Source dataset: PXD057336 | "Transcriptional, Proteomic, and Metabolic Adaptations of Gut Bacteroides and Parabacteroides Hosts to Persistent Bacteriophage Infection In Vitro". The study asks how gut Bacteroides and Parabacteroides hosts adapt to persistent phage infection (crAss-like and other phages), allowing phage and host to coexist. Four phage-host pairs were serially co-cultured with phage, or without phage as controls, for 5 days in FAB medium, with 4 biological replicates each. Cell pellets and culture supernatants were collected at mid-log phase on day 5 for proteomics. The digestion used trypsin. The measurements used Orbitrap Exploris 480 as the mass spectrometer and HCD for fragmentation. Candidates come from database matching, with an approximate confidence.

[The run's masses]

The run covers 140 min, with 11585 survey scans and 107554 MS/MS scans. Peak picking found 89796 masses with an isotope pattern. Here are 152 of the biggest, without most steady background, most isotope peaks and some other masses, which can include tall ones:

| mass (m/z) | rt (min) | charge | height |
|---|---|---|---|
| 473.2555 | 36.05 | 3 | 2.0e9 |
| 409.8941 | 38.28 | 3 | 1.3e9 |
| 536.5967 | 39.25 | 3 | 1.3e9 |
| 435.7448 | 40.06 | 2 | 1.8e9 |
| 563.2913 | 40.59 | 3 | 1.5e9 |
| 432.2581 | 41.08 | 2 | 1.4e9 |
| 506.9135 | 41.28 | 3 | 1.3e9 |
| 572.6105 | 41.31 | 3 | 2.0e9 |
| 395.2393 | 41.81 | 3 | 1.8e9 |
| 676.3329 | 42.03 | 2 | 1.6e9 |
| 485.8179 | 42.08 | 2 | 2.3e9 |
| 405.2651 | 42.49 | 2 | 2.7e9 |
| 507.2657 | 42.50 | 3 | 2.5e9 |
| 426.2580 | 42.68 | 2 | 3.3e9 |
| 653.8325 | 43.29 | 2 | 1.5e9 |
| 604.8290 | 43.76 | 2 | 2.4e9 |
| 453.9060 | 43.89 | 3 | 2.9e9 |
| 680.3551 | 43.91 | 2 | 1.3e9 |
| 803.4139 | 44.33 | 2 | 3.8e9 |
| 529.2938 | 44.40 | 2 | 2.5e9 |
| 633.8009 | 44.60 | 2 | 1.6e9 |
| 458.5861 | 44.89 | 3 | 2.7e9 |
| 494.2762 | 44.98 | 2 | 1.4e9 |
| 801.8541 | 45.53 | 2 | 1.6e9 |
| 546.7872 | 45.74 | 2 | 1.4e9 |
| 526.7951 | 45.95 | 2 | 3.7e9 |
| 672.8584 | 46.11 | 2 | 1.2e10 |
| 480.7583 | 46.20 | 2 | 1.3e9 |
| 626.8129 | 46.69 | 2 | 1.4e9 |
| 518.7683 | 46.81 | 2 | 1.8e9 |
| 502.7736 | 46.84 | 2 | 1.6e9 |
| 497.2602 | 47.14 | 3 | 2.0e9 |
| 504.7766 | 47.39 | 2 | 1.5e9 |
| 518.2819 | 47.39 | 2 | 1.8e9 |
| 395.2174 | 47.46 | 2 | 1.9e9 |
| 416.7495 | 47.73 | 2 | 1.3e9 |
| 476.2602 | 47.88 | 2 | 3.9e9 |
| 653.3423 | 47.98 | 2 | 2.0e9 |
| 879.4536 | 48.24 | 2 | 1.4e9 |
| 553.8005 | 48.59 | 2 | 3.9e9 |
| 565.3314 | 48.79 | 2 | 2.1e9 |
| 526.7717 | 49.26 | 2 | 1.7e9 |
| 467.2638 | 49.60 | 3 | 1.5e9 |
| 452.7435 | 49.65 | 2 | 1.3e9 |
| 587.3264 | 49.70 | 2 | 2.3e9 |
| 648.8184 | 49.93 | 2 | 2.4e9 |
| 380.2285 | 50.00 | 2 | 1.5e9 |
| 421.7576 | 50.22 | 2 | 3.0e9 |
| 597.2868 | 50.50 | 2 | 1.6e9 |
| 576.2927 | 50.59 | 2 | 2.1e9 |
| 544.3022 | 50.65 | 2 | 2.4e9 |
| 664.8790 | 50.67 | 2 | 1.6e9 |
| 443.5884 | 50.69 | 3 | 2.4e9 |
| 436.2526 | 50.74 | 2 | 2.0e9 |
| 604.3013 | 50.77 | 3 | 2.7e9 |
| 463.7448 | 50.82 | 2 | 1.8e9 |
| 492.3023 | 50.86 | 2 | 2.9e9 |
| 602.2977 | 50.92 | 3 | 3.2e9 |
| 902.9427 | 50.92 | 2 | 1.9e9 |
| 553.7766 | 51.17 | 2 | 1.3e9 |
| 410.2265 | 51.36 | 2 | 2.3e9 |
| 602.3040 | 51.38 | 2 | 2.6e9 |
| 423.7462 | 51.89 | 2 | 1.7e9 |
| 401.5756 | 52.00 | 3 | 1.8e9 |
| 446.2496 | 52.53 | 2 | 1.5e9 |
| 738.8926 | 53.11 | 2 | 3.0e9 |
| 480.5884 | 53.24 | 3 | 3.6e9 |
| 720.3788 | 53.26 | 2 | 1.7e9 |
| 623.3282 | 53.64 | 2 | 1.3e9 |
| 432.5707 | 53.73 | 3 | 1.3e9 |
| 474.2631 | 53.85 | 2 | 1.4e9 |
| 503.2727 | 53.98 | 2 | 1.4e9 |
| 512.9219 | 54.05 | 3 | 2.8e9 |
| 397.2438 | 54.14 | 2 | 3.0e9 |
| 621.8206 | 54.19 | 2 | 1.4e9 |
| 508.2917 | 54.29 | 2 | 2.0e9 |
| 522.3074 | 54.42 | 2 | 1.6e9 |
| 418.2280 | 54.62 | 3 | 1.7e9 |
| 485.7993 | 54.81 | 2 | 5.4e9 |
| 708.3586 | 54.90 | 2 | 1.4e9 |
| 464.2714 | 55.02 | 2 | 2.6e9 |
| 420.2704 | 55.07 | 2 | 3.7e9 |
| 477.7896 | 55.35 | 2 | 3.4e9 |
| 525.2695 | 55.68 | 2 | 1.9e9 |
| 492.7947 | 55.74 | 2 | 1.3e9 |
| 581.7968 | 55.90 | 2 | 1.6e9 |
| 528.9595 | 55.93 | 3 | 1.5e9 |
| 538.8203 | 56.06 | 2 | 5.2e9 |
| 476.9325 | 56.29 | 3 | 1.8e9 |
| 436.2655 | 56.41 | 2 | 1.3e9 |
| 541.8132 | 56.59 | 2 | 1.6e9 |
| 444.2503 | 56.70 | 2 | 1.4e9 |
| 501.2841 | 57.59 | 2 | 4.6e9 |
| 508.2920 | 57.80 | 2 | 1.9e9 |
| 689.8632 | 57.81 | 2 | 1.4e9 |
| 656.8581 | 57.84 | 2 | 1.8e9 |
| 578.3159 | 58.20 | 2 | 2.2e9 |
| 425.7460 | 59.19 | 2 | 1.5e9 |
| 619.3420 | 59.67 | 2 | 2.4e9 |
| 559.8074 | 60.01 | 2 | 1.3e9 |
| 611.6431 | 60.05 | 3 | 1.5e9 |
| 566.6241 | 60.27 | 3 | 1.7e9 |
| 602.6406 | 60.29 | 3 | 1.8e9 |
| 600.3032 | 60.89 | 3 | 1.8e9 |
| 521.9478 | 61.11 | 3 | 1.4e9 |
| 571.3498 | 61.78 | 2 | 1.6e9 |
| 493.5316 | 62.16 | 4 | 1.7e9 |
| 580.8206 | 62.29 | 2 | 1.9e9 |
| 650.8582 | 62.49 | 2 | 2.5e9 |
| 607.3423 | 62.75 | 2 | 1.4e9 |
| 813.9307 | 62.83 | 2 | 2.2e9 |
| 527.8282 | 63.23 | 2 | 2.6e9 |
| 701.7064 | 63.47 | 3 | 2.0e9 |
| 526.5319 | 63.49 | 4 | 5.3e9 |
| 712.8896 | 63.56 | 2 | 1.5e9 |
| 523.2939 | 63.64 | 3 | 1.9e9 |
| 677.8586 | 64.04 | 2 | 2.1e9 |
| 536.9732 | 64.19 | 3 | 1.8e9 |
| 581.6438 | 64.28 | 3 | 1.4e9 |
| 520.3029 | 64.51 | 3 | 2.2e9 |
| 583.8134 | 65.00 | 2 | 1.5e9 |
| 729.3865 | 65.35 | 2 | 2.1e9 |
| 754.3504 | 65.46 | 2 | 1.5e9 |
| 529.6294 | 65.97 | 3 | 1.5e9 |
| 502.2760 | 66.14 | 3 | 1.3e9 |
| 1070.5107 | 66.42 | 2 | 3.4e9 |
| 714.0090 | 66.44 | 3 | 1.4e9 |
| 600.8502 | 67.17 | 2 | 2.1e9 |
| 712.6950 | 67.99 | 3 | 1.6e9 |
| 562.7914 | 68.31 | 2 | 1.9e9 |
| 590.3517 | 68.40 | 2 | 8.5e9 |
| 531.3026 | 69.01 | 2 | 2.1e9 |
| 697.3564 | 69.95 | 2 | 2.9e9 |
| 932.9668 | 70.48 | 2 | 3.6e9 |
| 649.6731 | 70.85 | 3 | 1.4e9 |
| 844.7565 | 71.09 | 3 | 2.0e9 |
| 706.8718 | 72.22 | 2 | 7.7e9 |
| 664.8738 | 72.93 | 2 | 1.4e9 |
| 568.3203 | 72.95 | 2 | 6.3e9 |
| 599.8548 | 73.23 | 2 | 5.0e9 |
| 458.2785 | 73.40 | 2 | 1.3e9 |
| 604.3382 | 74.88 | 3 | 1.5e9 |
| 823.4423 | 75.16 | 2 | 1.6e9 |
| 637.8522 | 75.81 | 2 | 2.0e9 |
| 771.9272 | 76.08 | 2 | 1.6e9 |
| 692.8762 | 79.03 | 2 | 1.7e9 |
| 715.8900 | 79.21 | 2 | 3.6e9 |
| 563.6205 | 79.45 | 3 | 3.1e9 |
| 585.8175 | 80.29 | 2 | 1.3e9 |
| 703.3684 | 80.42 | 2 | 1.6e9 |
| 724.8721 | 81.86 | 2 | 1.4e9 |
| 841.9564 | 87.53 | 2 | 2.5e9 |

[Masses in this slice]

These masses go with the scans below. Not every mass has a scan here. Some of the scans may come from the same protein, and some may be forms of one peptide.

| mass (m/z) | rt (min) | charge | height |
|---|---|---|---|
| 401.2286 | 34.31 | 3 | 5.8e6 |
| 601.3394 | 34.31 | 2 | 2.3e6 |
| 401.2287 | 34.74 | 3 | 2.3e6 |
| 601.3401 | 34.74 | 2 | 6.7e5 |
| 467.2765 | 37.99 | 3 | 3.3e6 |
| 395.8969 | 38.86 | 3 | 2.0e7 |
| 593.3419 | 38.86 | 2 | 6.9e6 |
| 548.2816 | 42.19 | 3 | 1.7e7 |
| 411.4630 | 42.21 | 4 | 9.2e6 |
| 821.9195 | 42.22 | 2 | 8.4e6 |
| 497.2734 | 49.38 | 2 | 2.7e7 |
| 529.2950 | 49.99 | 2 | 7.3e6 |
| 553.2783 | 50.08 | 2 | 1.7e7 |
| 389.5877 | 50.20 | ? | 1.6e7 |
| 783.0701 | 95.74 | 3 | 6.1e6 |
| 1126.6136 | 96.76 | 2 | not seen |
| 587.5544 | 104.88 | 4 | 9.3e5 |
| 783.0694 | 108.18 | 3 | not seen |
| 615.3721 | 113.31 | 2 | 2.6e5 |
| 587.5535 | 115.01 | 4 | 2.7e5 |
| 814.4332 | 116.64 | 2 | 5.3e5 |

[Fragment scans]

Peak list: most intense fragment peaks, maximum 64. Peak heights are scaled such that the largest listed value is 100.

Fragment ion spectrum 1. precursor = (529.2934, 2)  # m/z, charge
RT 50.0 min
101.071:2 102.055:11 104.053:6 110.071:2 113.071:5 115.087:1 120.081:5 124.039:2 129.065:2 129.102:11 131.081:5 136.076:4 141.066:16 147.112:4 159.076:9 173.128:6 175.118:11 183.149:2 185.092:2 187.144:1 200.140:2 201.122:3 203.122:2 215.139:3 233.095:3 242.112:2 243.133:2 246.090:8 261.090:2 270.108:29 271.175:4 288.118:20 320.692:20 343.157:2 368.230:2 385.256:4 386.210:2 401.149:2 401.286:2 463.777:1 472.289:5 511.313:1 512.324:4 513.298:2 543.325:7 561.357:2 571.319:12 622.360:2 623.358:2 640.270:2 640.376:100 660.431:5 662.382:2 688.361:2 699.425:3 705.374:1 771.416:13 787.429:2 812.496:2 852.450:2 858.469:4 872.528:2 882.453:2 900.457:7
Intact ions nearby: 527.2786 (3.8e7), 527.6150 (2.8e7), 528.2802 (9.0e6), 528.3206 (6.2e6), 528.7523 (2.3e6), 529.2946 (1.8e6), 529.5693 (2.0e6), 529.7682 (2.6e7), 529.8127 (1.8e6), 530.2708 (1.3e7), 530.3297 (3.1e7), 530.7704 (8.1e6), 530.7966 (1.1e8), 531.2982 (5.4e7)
Interpretation: MNIINSPIR
Reliability: tentative, 55%
Lower-ranked matches: MNIKPLADR [speculative, 35%]
More than one peptide fits the precursor and some of the fragments.
Peak identities (first sequence): 104.053 is imm(M); 175.118 is y1; 246.090 is b2; 271.175 is y2-NH3; 368.230 is y3-NH3; 385.256 is y3; 463.777 is y8^2; 472.289 is y4; 699.425 is y6; 812.496 is y7

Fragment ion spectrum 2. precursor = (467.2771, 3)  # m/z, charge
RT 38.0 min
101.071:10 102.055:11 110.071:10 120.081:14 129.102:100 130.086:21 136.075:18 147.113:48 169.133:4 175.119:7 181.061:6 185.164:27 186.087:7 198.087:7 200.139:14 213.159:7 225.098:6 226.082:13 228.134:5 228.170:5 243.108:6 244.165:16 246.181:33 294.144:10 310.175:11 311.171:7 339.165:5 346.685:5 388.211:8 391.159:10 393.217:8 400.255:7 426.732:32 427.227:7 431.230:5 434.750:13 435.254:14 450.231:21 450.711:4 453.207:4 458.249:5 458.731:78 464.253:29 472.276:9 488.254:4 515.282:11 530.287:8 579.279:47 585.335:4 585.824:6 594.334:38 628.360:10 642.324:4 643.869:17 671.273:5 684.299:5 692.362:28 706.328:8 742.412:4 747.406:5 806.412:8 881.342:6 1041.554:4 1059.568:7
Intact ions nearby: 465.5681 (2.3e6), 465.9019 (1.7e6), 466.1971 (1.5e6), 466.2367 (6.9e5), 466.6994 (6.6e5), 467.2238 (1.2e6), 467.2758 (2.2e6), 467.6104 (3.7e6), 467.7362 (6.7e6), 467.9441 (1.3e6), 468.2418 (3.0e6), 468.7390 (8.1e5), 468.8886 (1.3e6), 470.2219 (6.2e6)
Interpretation: IVKANEELKEVK
Reliability: good, 90%
Peak identities: 102.055 is imm(E); 129.102 is y1-H2O; 130.086 is y1-NH3; 147.113 is y1; 185.164 is a2; 213.159 is b2; 228.170 is y2-H2O; 246.181 is y2; 530.287 is y9^2; 585.335 is y10-H2O^2; 585.824 is y10-NH3^2; 594.334 is y10^2; 643.869 is y11^2; 1041.554 is y9-H2O; 1059.568 is y9
Likely co-fragmented peptide: QNLDAM[+15.9949]VK (2+, m/z 467.74): 243.108 is b2; 393.217 is y3; 464.253 is y4; 579.279 is y5; 692.362 is y6; 806.412 is y7

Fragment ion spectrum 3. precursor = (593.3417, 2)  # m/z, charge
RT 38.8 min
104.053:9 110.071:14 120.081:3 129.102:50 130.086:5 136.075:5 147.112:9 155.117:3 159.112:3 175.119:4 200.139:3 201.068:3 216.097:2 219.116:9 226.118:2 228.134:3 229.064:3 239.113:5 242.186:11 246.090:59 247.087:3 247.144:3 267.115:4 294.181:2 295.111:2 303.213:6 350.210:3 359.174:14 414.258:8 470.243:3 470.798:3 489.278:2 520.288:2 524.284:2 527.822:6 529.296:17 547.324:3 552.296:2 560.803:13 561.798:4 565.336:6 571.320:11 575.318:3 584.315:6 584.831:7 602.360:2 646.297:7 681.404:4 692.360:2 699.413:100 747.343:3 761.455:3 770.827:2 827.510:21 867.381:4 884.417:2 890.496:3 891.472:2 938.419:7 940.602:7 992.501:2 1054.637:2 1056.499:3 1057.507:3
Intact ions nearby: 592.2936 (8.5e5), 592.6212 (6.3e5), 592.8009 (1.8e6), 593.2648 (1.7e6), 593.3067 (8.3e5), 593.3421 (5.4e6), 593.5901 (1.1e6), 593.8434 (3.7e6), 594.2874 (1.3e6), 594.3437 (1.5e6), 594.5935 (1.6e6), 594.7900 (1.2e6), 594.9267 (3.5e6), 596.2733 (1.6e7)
Interpretation: MNIINSPIRK
Reliability: firm, 99%
Peak identities: 104.053 is imm(M); 129.102 is y1-H2O; 130.086 is y1-NH3; 147.112 is y1; 229.064 is b2-NH3; 246.090 is b2; 303.213 is y2; 359.174 is b3; 414.258 is y7^2; 470.798 is y8^2; 520.288 is b9^2; 527.822 is y9^2; 584.831 is parent-NH3^2; 827.510 is y7; 1054.637 is y9

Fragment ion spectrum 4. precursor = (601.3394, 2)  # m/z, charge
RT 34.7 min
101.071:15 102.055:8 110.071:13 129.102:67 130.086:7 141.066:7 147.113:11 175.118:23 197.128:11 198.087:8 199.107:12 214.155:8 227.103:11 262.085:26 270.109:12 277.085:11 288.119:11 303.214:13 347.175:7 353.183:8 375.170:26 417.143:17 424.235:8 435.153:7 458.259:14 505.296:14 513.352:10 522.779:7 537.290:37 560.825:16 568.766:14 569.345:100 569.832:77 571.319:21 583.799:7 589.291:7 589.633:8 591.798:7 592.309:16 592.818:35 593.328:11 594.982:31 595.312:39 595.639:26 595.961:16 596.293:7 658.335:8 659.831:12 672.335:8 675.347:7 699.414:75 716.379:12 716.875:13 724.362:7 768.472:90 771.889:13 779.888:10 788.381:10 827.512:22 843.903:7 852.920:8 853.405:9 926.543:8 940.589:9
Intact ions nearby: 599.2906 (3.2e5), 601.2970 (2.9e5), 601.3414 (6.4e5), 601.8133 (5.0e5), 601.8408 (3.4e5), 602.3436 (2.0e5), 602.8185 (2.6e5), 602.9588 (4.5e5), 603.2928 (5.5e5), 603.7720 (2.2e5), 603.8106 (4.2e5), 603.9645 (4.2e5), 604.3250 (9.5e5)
Against scan 3, this peptide measures about 16.00 Da heavier. Shared peaks include scan 3's y1, y2 and y7. Shifted by that mass: scan 3's b2 to 262.085, b3 to 375.170.
Interpretation: M[+15.9949]NIINSPIRK
Reliability: good, 90%
Peak identities: 129.102 is y1-H2O; 130.086 is y1-NH3; 147.113 is y1; 198.087 is b2-CH4SO; 262.085 is b2; 303.214 is y2; 347.175 is a3; 375.170 is b3; 513.352 is y4; 827.512 is y7; 940.589 is y8

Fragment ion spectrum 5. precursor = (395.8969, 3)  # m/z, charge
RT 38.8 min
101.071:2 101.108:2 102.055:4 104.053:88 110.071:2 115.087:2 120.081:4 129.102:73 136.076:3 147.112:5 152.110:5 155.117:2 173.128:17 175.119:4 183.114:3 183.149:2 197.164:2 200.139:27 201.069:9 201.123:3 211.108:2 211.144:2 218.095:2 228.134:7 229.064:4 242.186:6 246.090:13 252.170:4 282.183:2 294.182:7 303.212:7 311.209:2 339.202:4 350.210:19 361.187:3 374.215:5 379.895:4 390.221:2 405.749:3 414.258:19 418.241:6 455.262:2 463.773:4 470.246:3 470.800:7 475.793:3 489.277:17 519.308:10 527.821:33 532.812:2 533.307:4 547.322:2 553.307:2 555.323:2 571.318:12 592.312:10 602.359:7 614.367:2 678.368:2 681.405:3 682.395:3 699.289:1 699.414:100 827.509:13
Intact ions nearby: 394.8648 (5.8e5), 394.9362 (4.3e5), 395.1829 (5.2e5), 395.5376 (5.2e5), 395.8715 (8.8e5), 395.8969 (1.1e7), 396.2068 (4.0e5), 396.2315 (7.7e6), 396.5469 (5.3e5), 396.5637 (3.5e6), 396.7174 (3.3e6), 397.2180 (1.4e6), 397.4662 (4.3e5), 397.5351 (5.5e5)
The same neutral mass as scan 3, at another charge and at about the same time. The peaks in common include scan 3's b2, y1, y2, y7, y7^2, y8^2 and y9^2.
Interpretation: MNIINSPIRK
Reliability: firm, 98%
Peak identities: 101.108 is imm(K); 104.053 is imm(M); 129.102 is y1-H2O; 147.112 is y1; 152.110 is y2^2; 200.139 is y3-NH3^2; 218.095 is a2; 229.064 is b2-NH3; 246.090 is b2; 303.212 is y2; 390.221 is parent-NH3^3; 405.749 is y7-NH3^2; 414.258 is y7^2; 455.262 is int NIIN; 470.800 is y8^2; 519.308 is y9-NH3^2; 527.821 is y9^2; 827.509 is y7

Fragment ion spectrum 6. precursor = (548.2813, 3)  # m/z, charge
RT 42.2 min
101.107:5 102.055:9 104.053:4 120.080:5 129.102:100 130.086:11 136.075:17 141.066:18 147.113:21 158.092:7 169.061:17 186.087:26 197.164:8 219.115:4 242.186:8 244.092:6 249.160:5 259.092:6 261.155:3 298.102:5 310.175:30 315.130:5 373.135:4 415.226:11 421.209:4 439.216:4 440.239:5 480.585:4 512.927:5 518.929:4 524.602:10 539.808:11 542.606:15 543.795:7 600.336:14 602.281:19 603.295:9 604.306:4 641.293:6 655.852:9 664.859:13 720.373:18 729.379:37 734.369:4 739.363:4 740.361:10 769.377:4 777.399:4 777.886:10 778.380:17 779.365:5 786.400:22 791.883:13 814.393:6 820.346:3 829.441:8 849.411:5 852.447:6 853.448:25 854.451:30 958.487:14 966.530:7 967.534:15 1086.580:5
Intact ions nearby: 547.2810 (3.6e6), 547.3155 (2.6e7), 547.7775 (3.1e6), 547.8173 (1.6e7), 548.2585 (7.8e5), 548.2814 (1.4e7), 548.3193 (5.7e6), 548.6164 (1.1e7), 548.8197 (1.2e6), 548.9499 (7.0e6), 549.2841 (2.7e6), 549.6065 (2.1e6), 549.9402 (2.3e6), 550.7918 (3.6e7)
Interpretation: ANEELKEVKYEYK
Reliability: firm, 99%
Peak identities: 101.107 is imm(K); 102.055 is imm(E); 129.102 is y1-H2O; 130.086 is y1-NH3; 136.075 is imm(Y); 147.113 is y1; 158.092 is a2; 169.061 is b2-NH3; 186.087 is b2; 242.186 is int LK; 244.092 is int NE; 259.092 is int EE; 298.102 is b3-NH3; 310.175 is y2; 315.130 is b3; 373.135 is int NEE; 415.226 is y6^2; 421.209 is y3-H2O; 439.216 is y3; 524.602 is y12^3; 542.606 is parent-NH3^3; 543.795 is y8^2; 600.336 is y9^2; 602.281 is y4; 655.852 is y10-H2O^2; 664.859 is y10^2; 720.373 is y11-H2O^2; 729.379 is y11^2; 777.399 is y12-H2O^2; 777.886 is y12-NH3^2; 786.400 is y12^2; 814.393 is b7; 829.441 is y6; 958.487 is y7; 1086.580 is y8

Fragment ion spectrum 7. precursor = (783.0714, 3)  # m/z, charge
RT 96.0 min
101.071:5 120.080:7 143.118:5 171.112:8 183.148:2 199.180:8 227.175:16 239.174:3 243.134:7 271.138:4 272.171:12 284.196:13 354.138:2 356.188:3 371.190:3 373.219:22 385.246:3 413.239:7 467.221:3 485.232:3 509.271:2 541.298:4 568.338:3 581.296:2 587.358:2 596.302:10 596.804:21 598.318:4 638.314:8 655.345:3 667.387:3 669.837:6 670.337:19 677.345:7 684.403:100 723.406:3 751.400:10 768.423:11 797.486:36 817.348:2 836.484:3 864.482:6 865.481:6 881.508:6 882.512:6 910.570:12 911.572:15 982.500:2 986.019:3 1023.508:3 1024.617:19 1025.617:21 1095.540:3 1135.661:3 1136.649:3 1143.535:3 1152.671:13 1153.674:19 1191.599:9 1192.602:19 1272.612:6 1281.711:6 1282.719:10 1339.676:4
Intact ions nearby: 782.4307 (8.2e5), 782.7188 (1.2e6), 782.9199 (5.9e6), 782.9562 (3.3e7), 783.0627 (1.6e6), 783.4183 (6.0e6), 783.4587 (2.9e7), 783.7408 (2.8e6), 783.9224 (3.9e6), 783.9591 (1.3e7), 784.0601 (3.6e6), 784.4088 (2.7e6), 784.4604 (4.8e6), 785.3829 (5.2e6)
Interpretation: AAQLLNDLHVPFEMNALSAHR
Reliability: tentative, 60%
Lower-ranked matches: other [tentative, 40%]
Peak identities: 101.071 is imm(Q); 120.080 is imm(F); 271.138 is b3; 677.345 is y12-H2O^2; 768.423 is y7; 982.500 is y17^2; 1272.612 is y11
Likely co-fragmented peptide: GLLEQNLLPTITPR (2+, m/z 782.96): 171.112 is b2; 272.171 is y2; 284.196 is b3; 373.219 is y3; 413.239 is b4; 541.298 is b5; 655.345 is b6; 684.403 is y6; 797.486 is y7; 881.508 is b8; 910.570 is y8; 1024.617 is y9; 1152.671 is y10; 1281.711 is y11

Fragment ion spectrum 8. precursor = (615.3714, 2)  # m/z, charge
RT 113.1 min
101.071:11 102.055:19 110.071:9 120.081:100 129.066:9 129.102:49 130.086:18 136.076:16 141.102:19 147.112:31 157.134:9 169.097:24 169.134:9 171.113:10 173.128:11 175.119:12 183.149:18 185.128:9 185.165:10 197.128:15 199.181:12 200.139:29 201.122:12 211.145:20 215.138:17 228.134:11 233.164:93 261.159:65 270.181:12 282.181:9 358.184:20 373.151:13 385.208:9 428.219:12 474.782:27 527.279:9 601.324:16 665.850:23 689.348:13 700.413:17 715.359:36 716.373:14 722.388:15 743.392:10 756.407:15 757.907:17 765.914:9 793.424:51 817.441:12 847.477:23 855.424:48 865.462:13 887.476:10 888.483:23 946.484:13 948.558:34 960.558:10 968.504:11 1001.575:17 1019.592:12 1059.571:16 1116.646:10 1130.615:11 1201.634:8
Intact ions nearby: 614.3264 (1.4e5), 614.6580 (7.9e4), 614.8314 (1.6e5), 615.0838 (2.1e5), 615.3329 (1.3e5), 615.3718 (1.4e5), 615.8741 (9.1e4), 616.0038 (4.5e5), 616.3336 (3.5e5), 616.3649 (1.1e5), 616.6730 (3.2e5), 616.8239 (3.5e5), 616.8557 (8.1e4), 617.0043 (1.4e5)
Interpretation: IPAPLSMLLFK
Reliability: tentative, 55%
Lower-ranked matches: other [tentative, 45%]
Peak identities: 120.081 is imm(F); 129.102 is y1-H2O; 130.086 is y1-NH3; 147.112 is y1; 183.149 is a2; 211.145 is b2; 282.181 is b3; 474.782 is y8^2; 948.558 is y8; 1001.575 is y9-H2O; 1019.592 is y9; 1116.646 is y10

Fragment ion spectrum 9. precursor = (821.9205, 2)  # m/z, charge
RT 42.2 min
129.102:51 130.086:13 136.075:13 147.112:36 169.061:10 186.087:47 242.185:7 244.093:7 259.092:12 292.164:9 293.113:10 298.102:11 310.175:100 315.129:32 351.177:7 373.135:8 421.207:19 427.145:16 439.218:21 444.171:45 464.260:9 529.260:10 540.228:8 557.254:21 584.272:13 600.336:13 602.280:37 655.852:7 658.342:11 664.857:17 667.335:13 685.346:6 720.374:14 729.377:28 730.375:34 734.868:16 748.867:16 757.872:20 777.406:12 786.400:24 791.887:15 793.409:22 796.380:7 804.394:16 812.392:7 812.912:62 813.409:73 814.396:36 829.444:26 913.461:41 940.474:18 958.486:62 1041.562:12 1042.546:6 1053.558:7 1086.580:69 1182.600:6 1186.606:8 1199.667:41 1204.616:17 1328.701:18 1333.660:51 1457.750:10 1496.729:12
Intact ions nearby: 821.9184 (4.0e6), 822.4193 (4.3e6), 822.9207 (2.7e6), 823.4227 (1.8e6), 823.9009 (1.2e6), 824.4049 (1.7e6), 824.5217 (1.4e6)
The same neutral mass as scan 6, in a different charge state and at about the same time. Shared peaks include that scan's y4, y6, y7, y8, y9^2, y10^2, y11^2 and y12^2.
Interpretation: ANEELKEVKYEYK
Reliability: firm, 99%
Peak identities: 129.102 is y1-H2O; 130.086 is y1-NH3; 136.075 is imm(Y); 147.112 is y1; 169.061 is b2-NH3; 186.087 is b2; 242.185 is int LK; 244.093 is int NE; 259.092 is int EE; 292.164 is y2-H2O; 293.113 is int YE; 298.102 is b3-NH3; 310.175 is y2; 315.129 is b3; 373.135 is int NEE; 421.207 is y3-H2O; 427.145 is b4-NH3; 439.218 is y3; 444.171 is b4; 529.260 is a5; 540.228 is b5-NH3; 557.254 is b5; 584.272 is y4-H2O; 600.336 is y9^2; 602.280 is y4; 655.852 is y10-H2O^2; 664.857 is y10^2; 667.335 is b11^2; 685.346 is b6; 720.374 is y11-H2O^2; 729.377 is y11^2; 730.375 is y5; 748.867 is b12^2; 786.400 is y12^2; 796.380 is b7-H2O; 812.912 is parent-H2O^2; 813.409 is parent-NH3^2; 814.396 is b7; 829.444 is y6; 913.461 is b8; 940.474 is y7-H2O; 958.486 is y7; 1041.562 is b9; 1086.580 is y8; 1186.606 is b10-H2O; 1199.667 is y9; 1204.616 is b10; 1328.701 is y10; 1333.660 is b11; 1457.750 is y11; 1496.729 is b12

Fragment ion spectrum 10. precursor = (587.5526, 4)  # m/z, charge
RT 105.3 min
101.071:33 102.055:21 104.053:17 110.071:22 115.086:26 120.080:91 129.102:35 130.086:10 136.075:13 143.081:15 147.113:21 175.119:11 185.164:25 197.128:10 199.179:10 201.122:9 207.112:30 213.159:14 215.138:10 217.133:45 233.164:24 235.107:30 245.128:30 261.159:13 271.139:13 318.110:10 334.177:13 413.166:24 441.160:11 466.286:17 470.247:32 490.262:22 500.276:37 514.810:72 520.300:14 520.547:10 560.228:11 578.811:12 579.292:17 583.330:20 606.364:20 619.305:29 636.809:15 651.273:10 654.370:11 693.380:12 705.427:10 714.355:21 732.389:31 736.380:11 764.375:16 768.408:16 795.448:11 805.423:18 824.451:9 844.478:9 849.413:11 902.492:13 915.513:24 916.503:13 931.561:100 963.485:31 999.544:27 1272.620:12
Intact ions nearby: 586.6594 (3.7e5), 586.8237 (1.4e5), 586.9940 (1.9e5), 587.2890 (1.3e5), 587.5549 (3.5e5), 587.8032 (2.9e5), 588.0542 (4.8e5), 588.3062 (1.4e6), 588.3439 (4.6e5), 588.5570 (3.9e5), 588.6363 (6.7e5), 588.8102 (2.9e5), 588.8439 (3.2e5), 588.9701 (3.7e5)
Interpretation: AAQLLNDLHVPFEMNALSAHR
Reliability: good, 90%
Peak identities: 101.071 is imm(Q); 102.055 is imm(E); 104.053 is imm(M); 110.071 is imm(H); 115.086 is a2; 120.080 is imm(F); 143.081 is b2; 175.119 is y1; 271.139 is b3; 470.247 is y4; 583.330 is y5; 636.809 is y11^2; 654.370 is y6; 768.408 is y7; 1272.620 is y11
Likely co-fragmented peptide: SFVMADIPGIIEGASAGK (3+, m/z 588.31): 147.113 is y1; 235.107 is b2; 334.177 is b3; 490.262 is y6; 619.305 is y7; 732.389 is y8; 902.492 is y10; 999.544 is y11

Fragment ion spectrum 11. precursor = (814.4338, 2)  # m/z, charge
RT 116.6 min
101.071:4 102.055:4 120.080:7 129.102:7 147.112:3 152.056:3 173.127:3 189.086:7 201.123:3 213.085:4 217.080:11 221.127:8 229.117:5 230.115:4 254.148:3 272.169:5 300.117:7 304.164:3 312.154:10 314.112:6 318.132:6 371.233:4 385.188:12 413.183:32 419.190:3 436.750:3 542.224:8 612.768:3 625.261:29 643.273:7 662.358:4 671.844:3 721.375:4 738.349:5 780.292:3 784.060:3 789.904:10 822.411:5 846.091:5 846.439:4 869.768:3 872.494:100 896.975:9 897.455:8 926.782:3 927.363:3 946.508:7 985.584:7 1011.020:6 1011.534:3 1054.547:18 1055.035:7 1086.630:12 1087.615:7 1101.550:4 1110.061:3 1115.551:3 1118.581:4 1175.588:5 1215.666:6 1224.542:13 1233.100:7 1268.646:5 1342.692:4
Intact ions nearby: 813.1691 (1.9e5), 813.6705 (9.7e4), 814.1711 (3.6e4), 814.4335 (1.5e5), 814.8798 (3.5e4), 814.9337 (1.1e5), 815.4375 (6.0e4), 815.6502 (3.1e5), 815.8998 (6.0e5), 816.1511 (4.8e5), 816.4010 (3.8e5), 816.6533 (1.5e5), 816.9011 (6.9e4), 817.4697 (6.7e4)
Interpretation: C[+39.9949]GLVETIPIYQVPR
Reliability: fair, 70%
Lower-ranked matches: other [speculative, 30%]
Peak identities: 101.071 is imm(Q); 102.055 is imm(E); 201.123 is int VE-CO; 229.117 is int VE; 272.169 is y2; 314.112 is b3; 385.188 is a4; 413.183 is b4; 436.750 is y7^2; 542.224 is b5; 625.261 is b6-H2O; 643.273 is b6; 662.358 is y5; 738.349 is b7-H2O; 872.494 is y7; 985.584 is y8; 1086.630 is y9; 1215.666 is y10

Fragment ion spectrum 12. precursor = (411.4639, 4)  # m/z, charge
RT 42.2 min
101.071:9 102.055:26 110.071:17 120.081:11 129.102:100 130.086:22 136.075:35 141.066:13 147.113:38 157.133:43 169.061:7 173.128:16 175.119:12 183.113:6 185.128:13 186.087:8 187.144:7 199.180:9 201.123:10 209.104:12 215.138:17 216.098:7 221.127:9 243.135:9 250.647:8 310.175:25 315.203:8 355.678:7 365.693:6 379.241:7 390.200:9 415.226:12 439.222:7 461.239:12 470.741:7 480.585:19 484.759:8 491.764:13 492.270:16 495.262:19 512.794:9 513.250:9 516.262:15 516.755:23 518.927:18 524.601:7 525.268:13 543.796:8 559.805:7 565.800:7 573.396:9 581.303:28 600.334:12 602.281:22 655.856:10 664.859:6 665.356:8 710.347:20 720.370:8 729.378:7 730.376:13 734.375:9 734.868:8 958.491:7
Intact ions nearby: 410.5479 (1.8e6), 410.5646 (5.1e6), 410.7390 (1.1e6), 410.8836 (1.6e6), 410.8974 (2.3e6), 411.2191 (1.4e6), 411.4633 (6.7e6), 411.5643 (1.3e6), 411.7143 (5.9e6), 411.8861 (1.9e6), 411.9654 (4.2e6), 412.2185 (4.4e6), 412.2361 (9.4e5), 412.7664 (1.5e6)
The same neutral mass as scan 9, in a different charge state and at about the same time. Recurring here: scan 9's y2, y3, y4, y5, y7, y9^2, y10^2 and y11^2.
Interpretation: ANEELKEVKYEYK
Reliability: firm, 99%
Peak identities: 102.055 is imm(E); 129.102 is y1-H2O; 130.086 is y1-NH3; 136.075 is imm(Y); 147.113 is y1; 169.061 is b2-NH3; 186.087 is b2; 310.175 is y2; 365.693 is y5^2; 415.226 is y6^2; 439.222 is y3; 470.741 is y7-H2O^2; 524.601 is y12^3; 543.796 is y8^2; 600.334 is y9^2; 602.281 is y4; 655.856 is y10-H2O^2; 664.859 is y10^2; 665.356 is y10^2 isotope; 720.370 is y11-H2O^2; 729.378 is y11^2; 730.376 is y5; 958.491 is y7

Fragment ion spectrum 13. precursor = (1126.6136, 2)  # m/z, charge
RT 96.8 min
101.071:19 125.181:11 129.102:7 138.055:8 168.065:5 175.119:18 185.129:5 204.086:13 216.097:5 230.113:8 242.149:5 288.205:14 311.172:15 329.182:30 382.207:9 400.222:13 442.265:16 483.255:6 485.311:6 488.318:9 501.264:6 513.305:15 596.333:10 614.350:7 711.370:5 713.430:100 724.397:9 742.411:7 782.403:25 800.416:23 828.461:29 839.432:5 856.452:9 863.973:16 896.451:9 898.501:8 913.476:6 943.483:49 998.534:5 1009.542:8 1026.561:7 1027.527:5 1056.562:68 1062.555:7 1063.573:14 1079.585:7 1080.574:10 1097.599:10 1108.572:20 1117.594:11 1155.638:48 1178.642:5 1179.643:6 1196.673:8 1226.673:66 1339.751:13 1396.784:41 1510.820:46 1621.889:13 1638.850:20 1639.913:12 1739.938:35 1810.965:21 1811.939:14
Interpretation: LSQLATQNGLAVIDDPQSIIR
Reliability: firm, 99%
Peak identities: 101.071 is imm(Q); 175.119 is y1; 185.129 is int LA; 216.097 is int SQ; 230.113 is int TQ; 242.149 is int QL; 288.205 is y2; 311.172 is b3-H2O; 329.182 is b3; 400.222 is int SQLA; 442.265 is b4; 485.311 is a5; 488.318 is y4; 513.305 is b5; 596.333 is b6-H2O; 614.350 is b6; 713.430 is y6; 724.397 is b7-H2O; 742.411 is b7; 828.461 is y7; 839.432 is b8-NH3; 856.452 is b8; 896.451 is b9-NH3; 913.476 is b9; 943.483 is y8; 1009.542 is b10-NH3; 1026.561 is b10; 1056.562 is y9; 1079.585 is b11-H2O; 1080.574 is b11-NH3; 1097.599 is b11; 1155.638 is y10; 1178.642 is b12-H2O; 1179.643 is b12-NH3; 1196.673 is b12; 1226.673 is y11; 1339.751 is y12; 1396.784 is y13; 1510.820 is y14; 1739.938 is y16; 1810.965 is y17

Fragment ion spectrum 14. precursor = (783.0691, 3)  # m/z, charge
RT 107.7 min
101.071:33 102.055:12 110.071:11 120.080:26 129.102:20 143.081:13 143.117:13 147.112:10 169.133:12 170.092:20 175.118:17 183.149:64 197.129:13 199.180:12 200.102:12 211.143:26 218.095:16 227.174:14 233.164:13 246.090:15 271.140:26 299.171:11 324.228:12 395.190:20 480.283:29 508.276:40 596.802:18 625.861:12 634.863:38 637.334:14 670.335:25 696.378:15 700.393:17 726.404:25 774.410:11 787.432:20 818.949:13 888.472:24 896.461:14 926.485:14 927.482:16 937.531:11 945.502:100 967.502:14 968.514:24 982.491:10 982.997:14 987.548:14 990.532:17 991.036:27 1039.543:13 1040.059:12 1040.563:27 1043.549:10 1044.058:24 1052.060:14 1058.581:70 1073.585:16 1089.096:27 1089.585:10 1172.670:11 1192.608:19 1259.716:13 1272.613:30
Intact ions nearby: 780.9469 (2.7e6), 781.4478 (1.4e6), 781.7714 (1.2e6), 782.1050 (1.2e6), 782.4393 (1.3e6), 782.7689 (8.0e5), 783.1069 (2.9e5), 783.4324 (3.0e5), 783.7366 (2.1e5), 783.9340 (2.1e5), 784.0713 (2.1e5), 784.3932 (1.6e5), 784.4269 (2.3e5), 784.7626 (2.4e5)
Same neutral mass as scan 10, at another charge, but 2 min later. Shared peaks include that scan's b2, b3, y1 and y11.
Interpretation: AAQLLNDLHVPFEMNALSAHR
Reliability: good, 90%
Peak identities: 101.071 is imm(Q); 102.055 is imm(E); 110.071 is imm(H); 120.080 is imm(F); 143.081 is b2; 175.118 is y1; 271.140 is b3; 480.283 is b5-NH3; 637.334 is y6-NH3; 982.491 is y17^2; 982.997 is b18^2; 1272.613 is y11

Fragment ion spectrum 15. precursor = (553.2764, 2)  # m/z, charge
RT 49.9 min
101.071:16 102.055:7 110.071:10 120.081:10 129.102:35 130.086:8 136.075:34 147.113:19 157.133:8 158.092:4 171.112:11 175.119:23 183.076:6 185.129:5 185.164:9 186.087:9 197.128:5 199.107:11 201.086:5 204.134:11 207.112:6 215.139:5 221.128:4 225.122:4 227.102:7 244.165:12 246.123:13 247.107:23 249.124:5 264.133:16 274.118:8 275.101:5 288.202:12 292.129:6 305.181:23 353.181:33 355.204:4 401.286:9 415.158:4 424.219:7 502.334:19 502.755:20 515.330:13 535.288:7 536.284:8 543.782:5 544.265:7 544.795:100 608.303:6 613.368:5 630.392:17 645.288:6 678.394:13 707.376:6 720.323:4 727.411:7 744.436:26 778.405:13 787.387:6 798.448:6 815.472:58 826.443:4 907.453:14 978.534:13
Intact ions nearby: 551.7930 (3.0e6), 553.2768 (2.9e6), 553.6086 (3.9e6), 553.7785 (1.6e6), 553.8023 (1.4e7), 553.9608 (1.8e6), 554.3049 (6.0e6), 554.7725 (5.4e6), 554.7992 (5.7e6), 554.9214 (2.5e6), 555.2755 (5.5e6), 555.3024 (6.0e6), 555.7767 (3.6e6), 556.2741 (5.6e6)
Interpretation: TPEAVENFAK
Reliability: firm, 99%
Peak identities: 102.055 is imm(E); 120.081 is imm(F); 129.102 is y1-H2O; 130.086 is y1-NH3; 147.113 is y1; 171.112 is a2; 199.107 is b2; 502.755 is y9^2; 608.303 is y5; 707.376 is y6; 778.405 is y7; 907.453 is y8
Likely co-fragmented peptide: QYANQTLLR (2+, m/z 553.80): 175.119 is y1; 288.202 is y2; 292.129 is b2; 401.286 is y3; 502.334 is y4; 630.392 is y5; 744.436 is y6; 815.472 is y7; 978.534 is y8

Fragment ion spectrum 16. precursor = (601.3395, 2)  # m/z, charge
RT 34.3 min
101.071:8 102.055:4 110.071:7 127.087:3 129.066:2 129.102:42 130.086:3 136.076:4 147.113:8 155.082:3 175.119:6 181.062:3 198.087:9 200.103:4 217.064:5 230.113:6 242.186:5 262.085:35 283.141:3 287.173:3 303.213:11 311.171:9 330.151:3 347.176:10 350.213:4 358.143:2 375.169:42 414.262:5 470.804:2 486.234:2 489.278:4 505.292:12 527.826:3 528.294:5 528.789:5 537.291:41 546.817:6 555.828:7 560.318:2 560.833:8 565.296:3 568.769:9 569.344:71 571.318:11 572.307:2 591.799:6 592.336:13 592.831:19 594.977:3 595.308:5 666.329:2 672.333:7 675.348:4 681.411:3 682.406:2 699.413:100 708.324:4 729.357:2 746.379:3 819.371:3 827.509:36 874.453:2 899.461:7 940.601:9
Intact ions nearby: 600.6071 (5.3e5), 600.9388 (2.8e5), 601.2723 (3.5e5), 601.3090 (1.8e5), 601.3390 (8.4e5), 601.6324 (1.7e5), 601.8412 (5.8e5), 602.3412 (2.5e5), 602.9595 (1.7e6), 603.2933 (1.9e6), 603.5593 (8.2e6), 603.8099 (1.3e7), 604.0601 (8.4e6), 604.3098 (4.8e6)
The same precursor as scan 4 and at about the same time. Shared peaks include scan 4's b2, b3, y1, y2, y7 and y8.
Interpretation: M[+15.9949]NIINSPIRK
Reliability: firm, 99%
Peak identities: 129.102 is y1-H2O; 130.086 is y1-NH3; 147.113 is y1; 198.087 is b2-CH4SO; 262.085 is b2; 303.213 is y2; 311.171 is b3-CH4SO; 347.176 is a3; 358.143 is b3-NH3; 375.169 is b3; 414.262 is y7^2; 470.804 is y8^2; 527.826 is y9^2; 528.294 is b9^2; 592.336 is parent-H2O^2; 592.831 is parent-NH3^2; 827.509 is y7; 899.461 is b8; 940.601 is y8

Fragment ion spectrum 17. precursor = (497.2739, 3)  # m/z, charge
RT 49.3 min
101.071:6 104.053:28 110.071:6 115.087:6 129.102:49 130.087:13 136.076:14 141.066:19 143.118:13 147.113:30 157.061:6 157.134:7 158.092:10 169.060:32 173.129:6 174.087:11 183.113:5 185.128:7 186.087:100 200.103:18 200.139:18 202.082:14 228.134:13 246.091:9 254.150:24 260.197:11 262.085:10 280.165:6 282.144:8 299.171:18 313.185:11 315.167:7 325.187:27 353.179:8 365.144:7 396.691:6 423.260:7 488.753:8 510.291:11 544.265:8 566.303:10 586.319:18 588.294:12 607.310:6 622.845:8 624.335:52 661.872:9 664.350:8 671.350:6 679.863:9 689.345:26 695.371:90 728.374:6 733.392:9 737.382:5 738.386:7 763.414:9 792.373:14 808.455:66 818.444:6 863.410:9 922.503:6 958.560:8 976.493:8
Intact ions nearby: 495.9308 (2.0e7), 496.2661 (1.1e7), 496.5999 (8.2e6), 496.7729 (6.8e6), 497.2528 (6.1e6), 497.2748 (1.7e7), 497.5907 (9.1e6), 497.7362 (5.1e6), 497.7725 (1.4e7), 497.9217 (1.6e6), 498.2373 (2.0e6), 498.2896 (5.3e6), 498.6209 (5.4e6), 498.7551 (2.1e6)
Interpretation: KKM[+15.9949]LTFTNSYLK
Reliability: good, 95%
Peak identities: 104.053 is imm(M); 129.102 is b2^2; 130.087 is y1-NH3; 136.076 is imm(Y); 147.113 is y1; 260.197 is y2; 365.144 is int NSY; 423.260 is y3; 510.291 is y4; 607.310 is y5-NH3; 624.335 is y5
Likely co-fragmented peptide: NSIAQIAPHYTM[+15.9949]K (3+, m/z 497.25): 202.082 is b2; 315.167 is b3; 792.373 is y6; 863.410 is y7; 976.493 is y8

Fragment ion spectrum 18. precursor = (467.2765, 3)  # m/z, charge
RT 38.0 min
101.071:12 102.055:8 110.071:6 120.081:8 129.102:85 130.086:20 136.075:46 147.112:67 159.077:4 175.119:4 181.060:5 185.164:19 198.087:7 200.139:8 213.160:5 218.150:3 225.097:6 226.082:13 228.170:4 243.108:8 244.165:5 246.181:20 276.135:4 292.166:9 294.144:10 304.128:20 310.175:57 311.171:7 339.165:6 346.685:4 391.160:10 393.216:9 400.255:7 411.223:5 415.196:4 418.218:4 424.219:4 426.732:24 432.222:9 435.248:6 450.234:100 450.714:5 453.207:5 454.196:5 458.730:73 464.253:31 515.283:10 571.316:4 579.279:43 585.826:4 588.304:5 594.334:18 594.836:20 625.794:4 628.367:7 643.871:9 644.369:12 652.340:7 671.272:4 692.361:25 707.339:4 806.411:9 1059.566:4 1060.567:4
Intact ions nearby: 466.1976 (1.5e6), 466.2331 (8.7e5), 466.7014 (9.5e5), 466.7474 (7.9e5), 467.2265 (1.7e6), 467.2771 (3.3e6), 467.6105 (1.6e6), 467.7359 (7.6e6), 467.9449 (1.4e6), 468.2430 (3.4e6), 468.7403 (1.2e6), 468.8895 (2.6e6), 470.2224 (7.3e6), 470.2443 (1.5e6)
Same precursor as scan 2 and at about the same time. Recurring here: scan 2's b2, y1, y2, y9, y10^2 and y11^2.
Interpretation: IVKANEELKEVK
Reliability: good, 90%
Peak identities: 102.055 is imm(E); 129.102 is y1-H2O; 130.086 is y1-NH3; 147.112 is y1; 185.164 is a2; 213.160 is b2; 228.170 is y2-H2O; 246.181 is y2; 585.826 is y10-NH3^2; 594.334 is y10^2; 594.836 is y10^2 isotope; 643.871 is y11^2; 644.369 is y11^2 isotope; 1059.566 is y9; 1060.567 is y9 isotope
Likely co-fragmented peptide: QNLDAM[+15.9949]VK (2+, m/z 467.74): 243.108 is b2; 393.216 is y3; 464.253 is y4; 579.279 is y5; 692.361 is y6; 806.411 is y7

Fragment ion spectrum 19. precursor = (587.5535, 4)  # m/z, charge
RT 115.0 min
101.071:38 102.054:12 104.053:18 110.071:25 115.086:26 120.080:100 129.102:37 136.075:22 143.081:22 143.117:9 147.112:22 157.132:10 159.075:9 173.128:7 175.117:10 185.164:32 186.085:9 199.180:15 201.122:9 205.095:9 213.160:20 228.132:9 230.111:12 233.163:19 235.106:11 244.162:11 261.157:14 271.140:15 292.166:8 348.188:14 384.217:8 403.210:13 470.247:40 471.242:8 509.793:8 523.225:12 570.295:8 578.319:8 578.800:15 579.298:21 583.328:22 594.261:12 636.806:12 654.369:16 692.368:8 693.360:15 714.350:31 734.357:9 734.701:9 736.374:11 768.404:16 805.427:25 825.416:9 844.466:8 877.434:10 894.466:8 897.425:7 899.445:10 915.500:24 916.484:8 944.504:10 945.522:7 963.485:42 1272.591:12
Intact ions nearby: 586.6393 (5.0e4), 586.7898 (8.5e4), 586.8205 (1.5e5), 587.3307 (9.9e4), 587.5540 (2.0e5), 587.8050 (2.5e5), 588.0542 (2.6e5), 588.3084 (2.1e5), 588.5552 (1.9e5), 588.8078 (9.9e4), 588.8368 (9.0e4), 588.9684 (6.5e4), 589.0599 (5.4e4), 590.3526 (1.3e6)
The same neutral mass as scan 14, in a different charge state, but 7 min later. Recurring here: that scan's b2, b3, y1 and y11.
Interpretation: AAQLLNDLHVPFEMNALSAHR
Reliability: firm, 99%
Peak identities: 101.071 is imm(Q); 102.054 is imm(E); 104.053 is imm(M); 110.071 is imm(H); 115.086 is a2; 120.080 is imm(F); 143.081 is b2; 175.117 is y1; 271.140 is b3; 292.166 is y5^2; 384.217 is b4; 470.247 is y4; 578.319 is b11-NH3^2; 583.328 is y5; 636.806 is y11^2; 654.369 is y6; 768.404 is y7; 899.445 is y8; 1272.591 is y11

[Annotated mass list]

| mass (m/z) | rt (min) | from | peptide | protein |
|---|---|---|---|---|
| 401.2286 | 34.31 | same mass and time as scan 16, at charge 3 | M[+15.9949]NIINSPIRK | Oligosaccharide flippase family protein (A0A1Y4I8N3) |
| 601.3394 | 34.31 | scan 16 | M[+15.9949]NIINSPIRK | Oligosaccharide flippase family protein (A0A1Y4I8N3) |
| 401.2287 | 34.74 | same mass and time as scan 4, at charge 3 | M[+15.9949]NIINSPIRK | Oligosaccharide flippase family protein (A0A1Y4I8N3) |
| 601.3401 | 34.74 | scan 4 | M[+15.9949]NIINSPIRK | Oligosaccharide flippase family protein (A0A1Y4I8N3) |
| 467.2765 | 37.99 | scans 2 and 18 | IVKANEELKEVK | purE |
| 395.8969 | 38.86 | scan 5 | MNIINSPIRK | Oligosaccharide flippase family protein (A0A1Y4I8N3) |
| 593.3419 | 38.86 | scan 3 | MNIINSPIRK | Oligosaccharide flippase family protein (A0A1Y4I8N3) |
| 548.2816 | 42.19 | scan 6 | ANEELKEVKYEYK | purE |
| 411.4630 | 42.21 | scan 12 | ANEELKEVKYEYK | purE |
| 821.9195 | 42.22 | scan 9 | ANEELKEVKYEYK | purE |
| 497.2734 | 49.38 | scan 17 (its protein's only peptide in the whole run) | KKM[+15.9949]LTFTNSYLK | Uncharacterized protein (A0A139KWN0) (rests on one peptide) |
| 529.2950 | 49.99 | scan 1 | MNIINSPIR (uncertain) | Oligosaccharide flippase family protein (A0A1Y4I8N3), if the peptide is right |
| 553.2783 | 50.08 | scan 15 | TPEAVENFAK | purE |
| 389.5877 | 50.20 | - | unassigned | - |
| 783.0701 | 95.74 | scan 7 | AAQLLNDLHVPFEMNALSAHR (uncertain) | purE, if the peptide is right |
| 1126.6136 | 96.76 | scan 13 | LSQLATQNGLAVIDDPQSIIR | ATP-grasp domain-containing protein (A0A414L9G0) |
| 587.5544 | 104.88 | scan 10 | AAQLLNDLHVPFEMNALSAHR | purE |
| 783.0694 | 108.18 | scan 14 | AAQLLNDLHVPFEMNALSAHR | purE |
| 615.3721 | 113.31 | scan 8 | IPAPLSMLLFK (uncertain) | ATP-grasp domain-containing protein (A0A414L9G0), if the peptide is right |
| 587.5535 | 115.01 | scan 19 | AAQLLNDLHVPFEMNALSAHR | purE |
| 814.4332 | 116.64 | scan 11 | C[+39.9949]GLVETIPIYQVPR (uncertain) | ATP-grasp domain-containing protein (A0A414L9G0), if the peptide is right |

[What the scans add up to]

- Scans 2, 6, 9, 10, 12, 14, 15, 18 and 19: 4 peptides of N5-carboxyaminoimidazole ribonucleotide mutase (purE, A0A412Y7R3, Bacteroides intestinalis). These scans cover residues 21-51 and 152-167 of its 169 residues. Scan 7 may belong here too.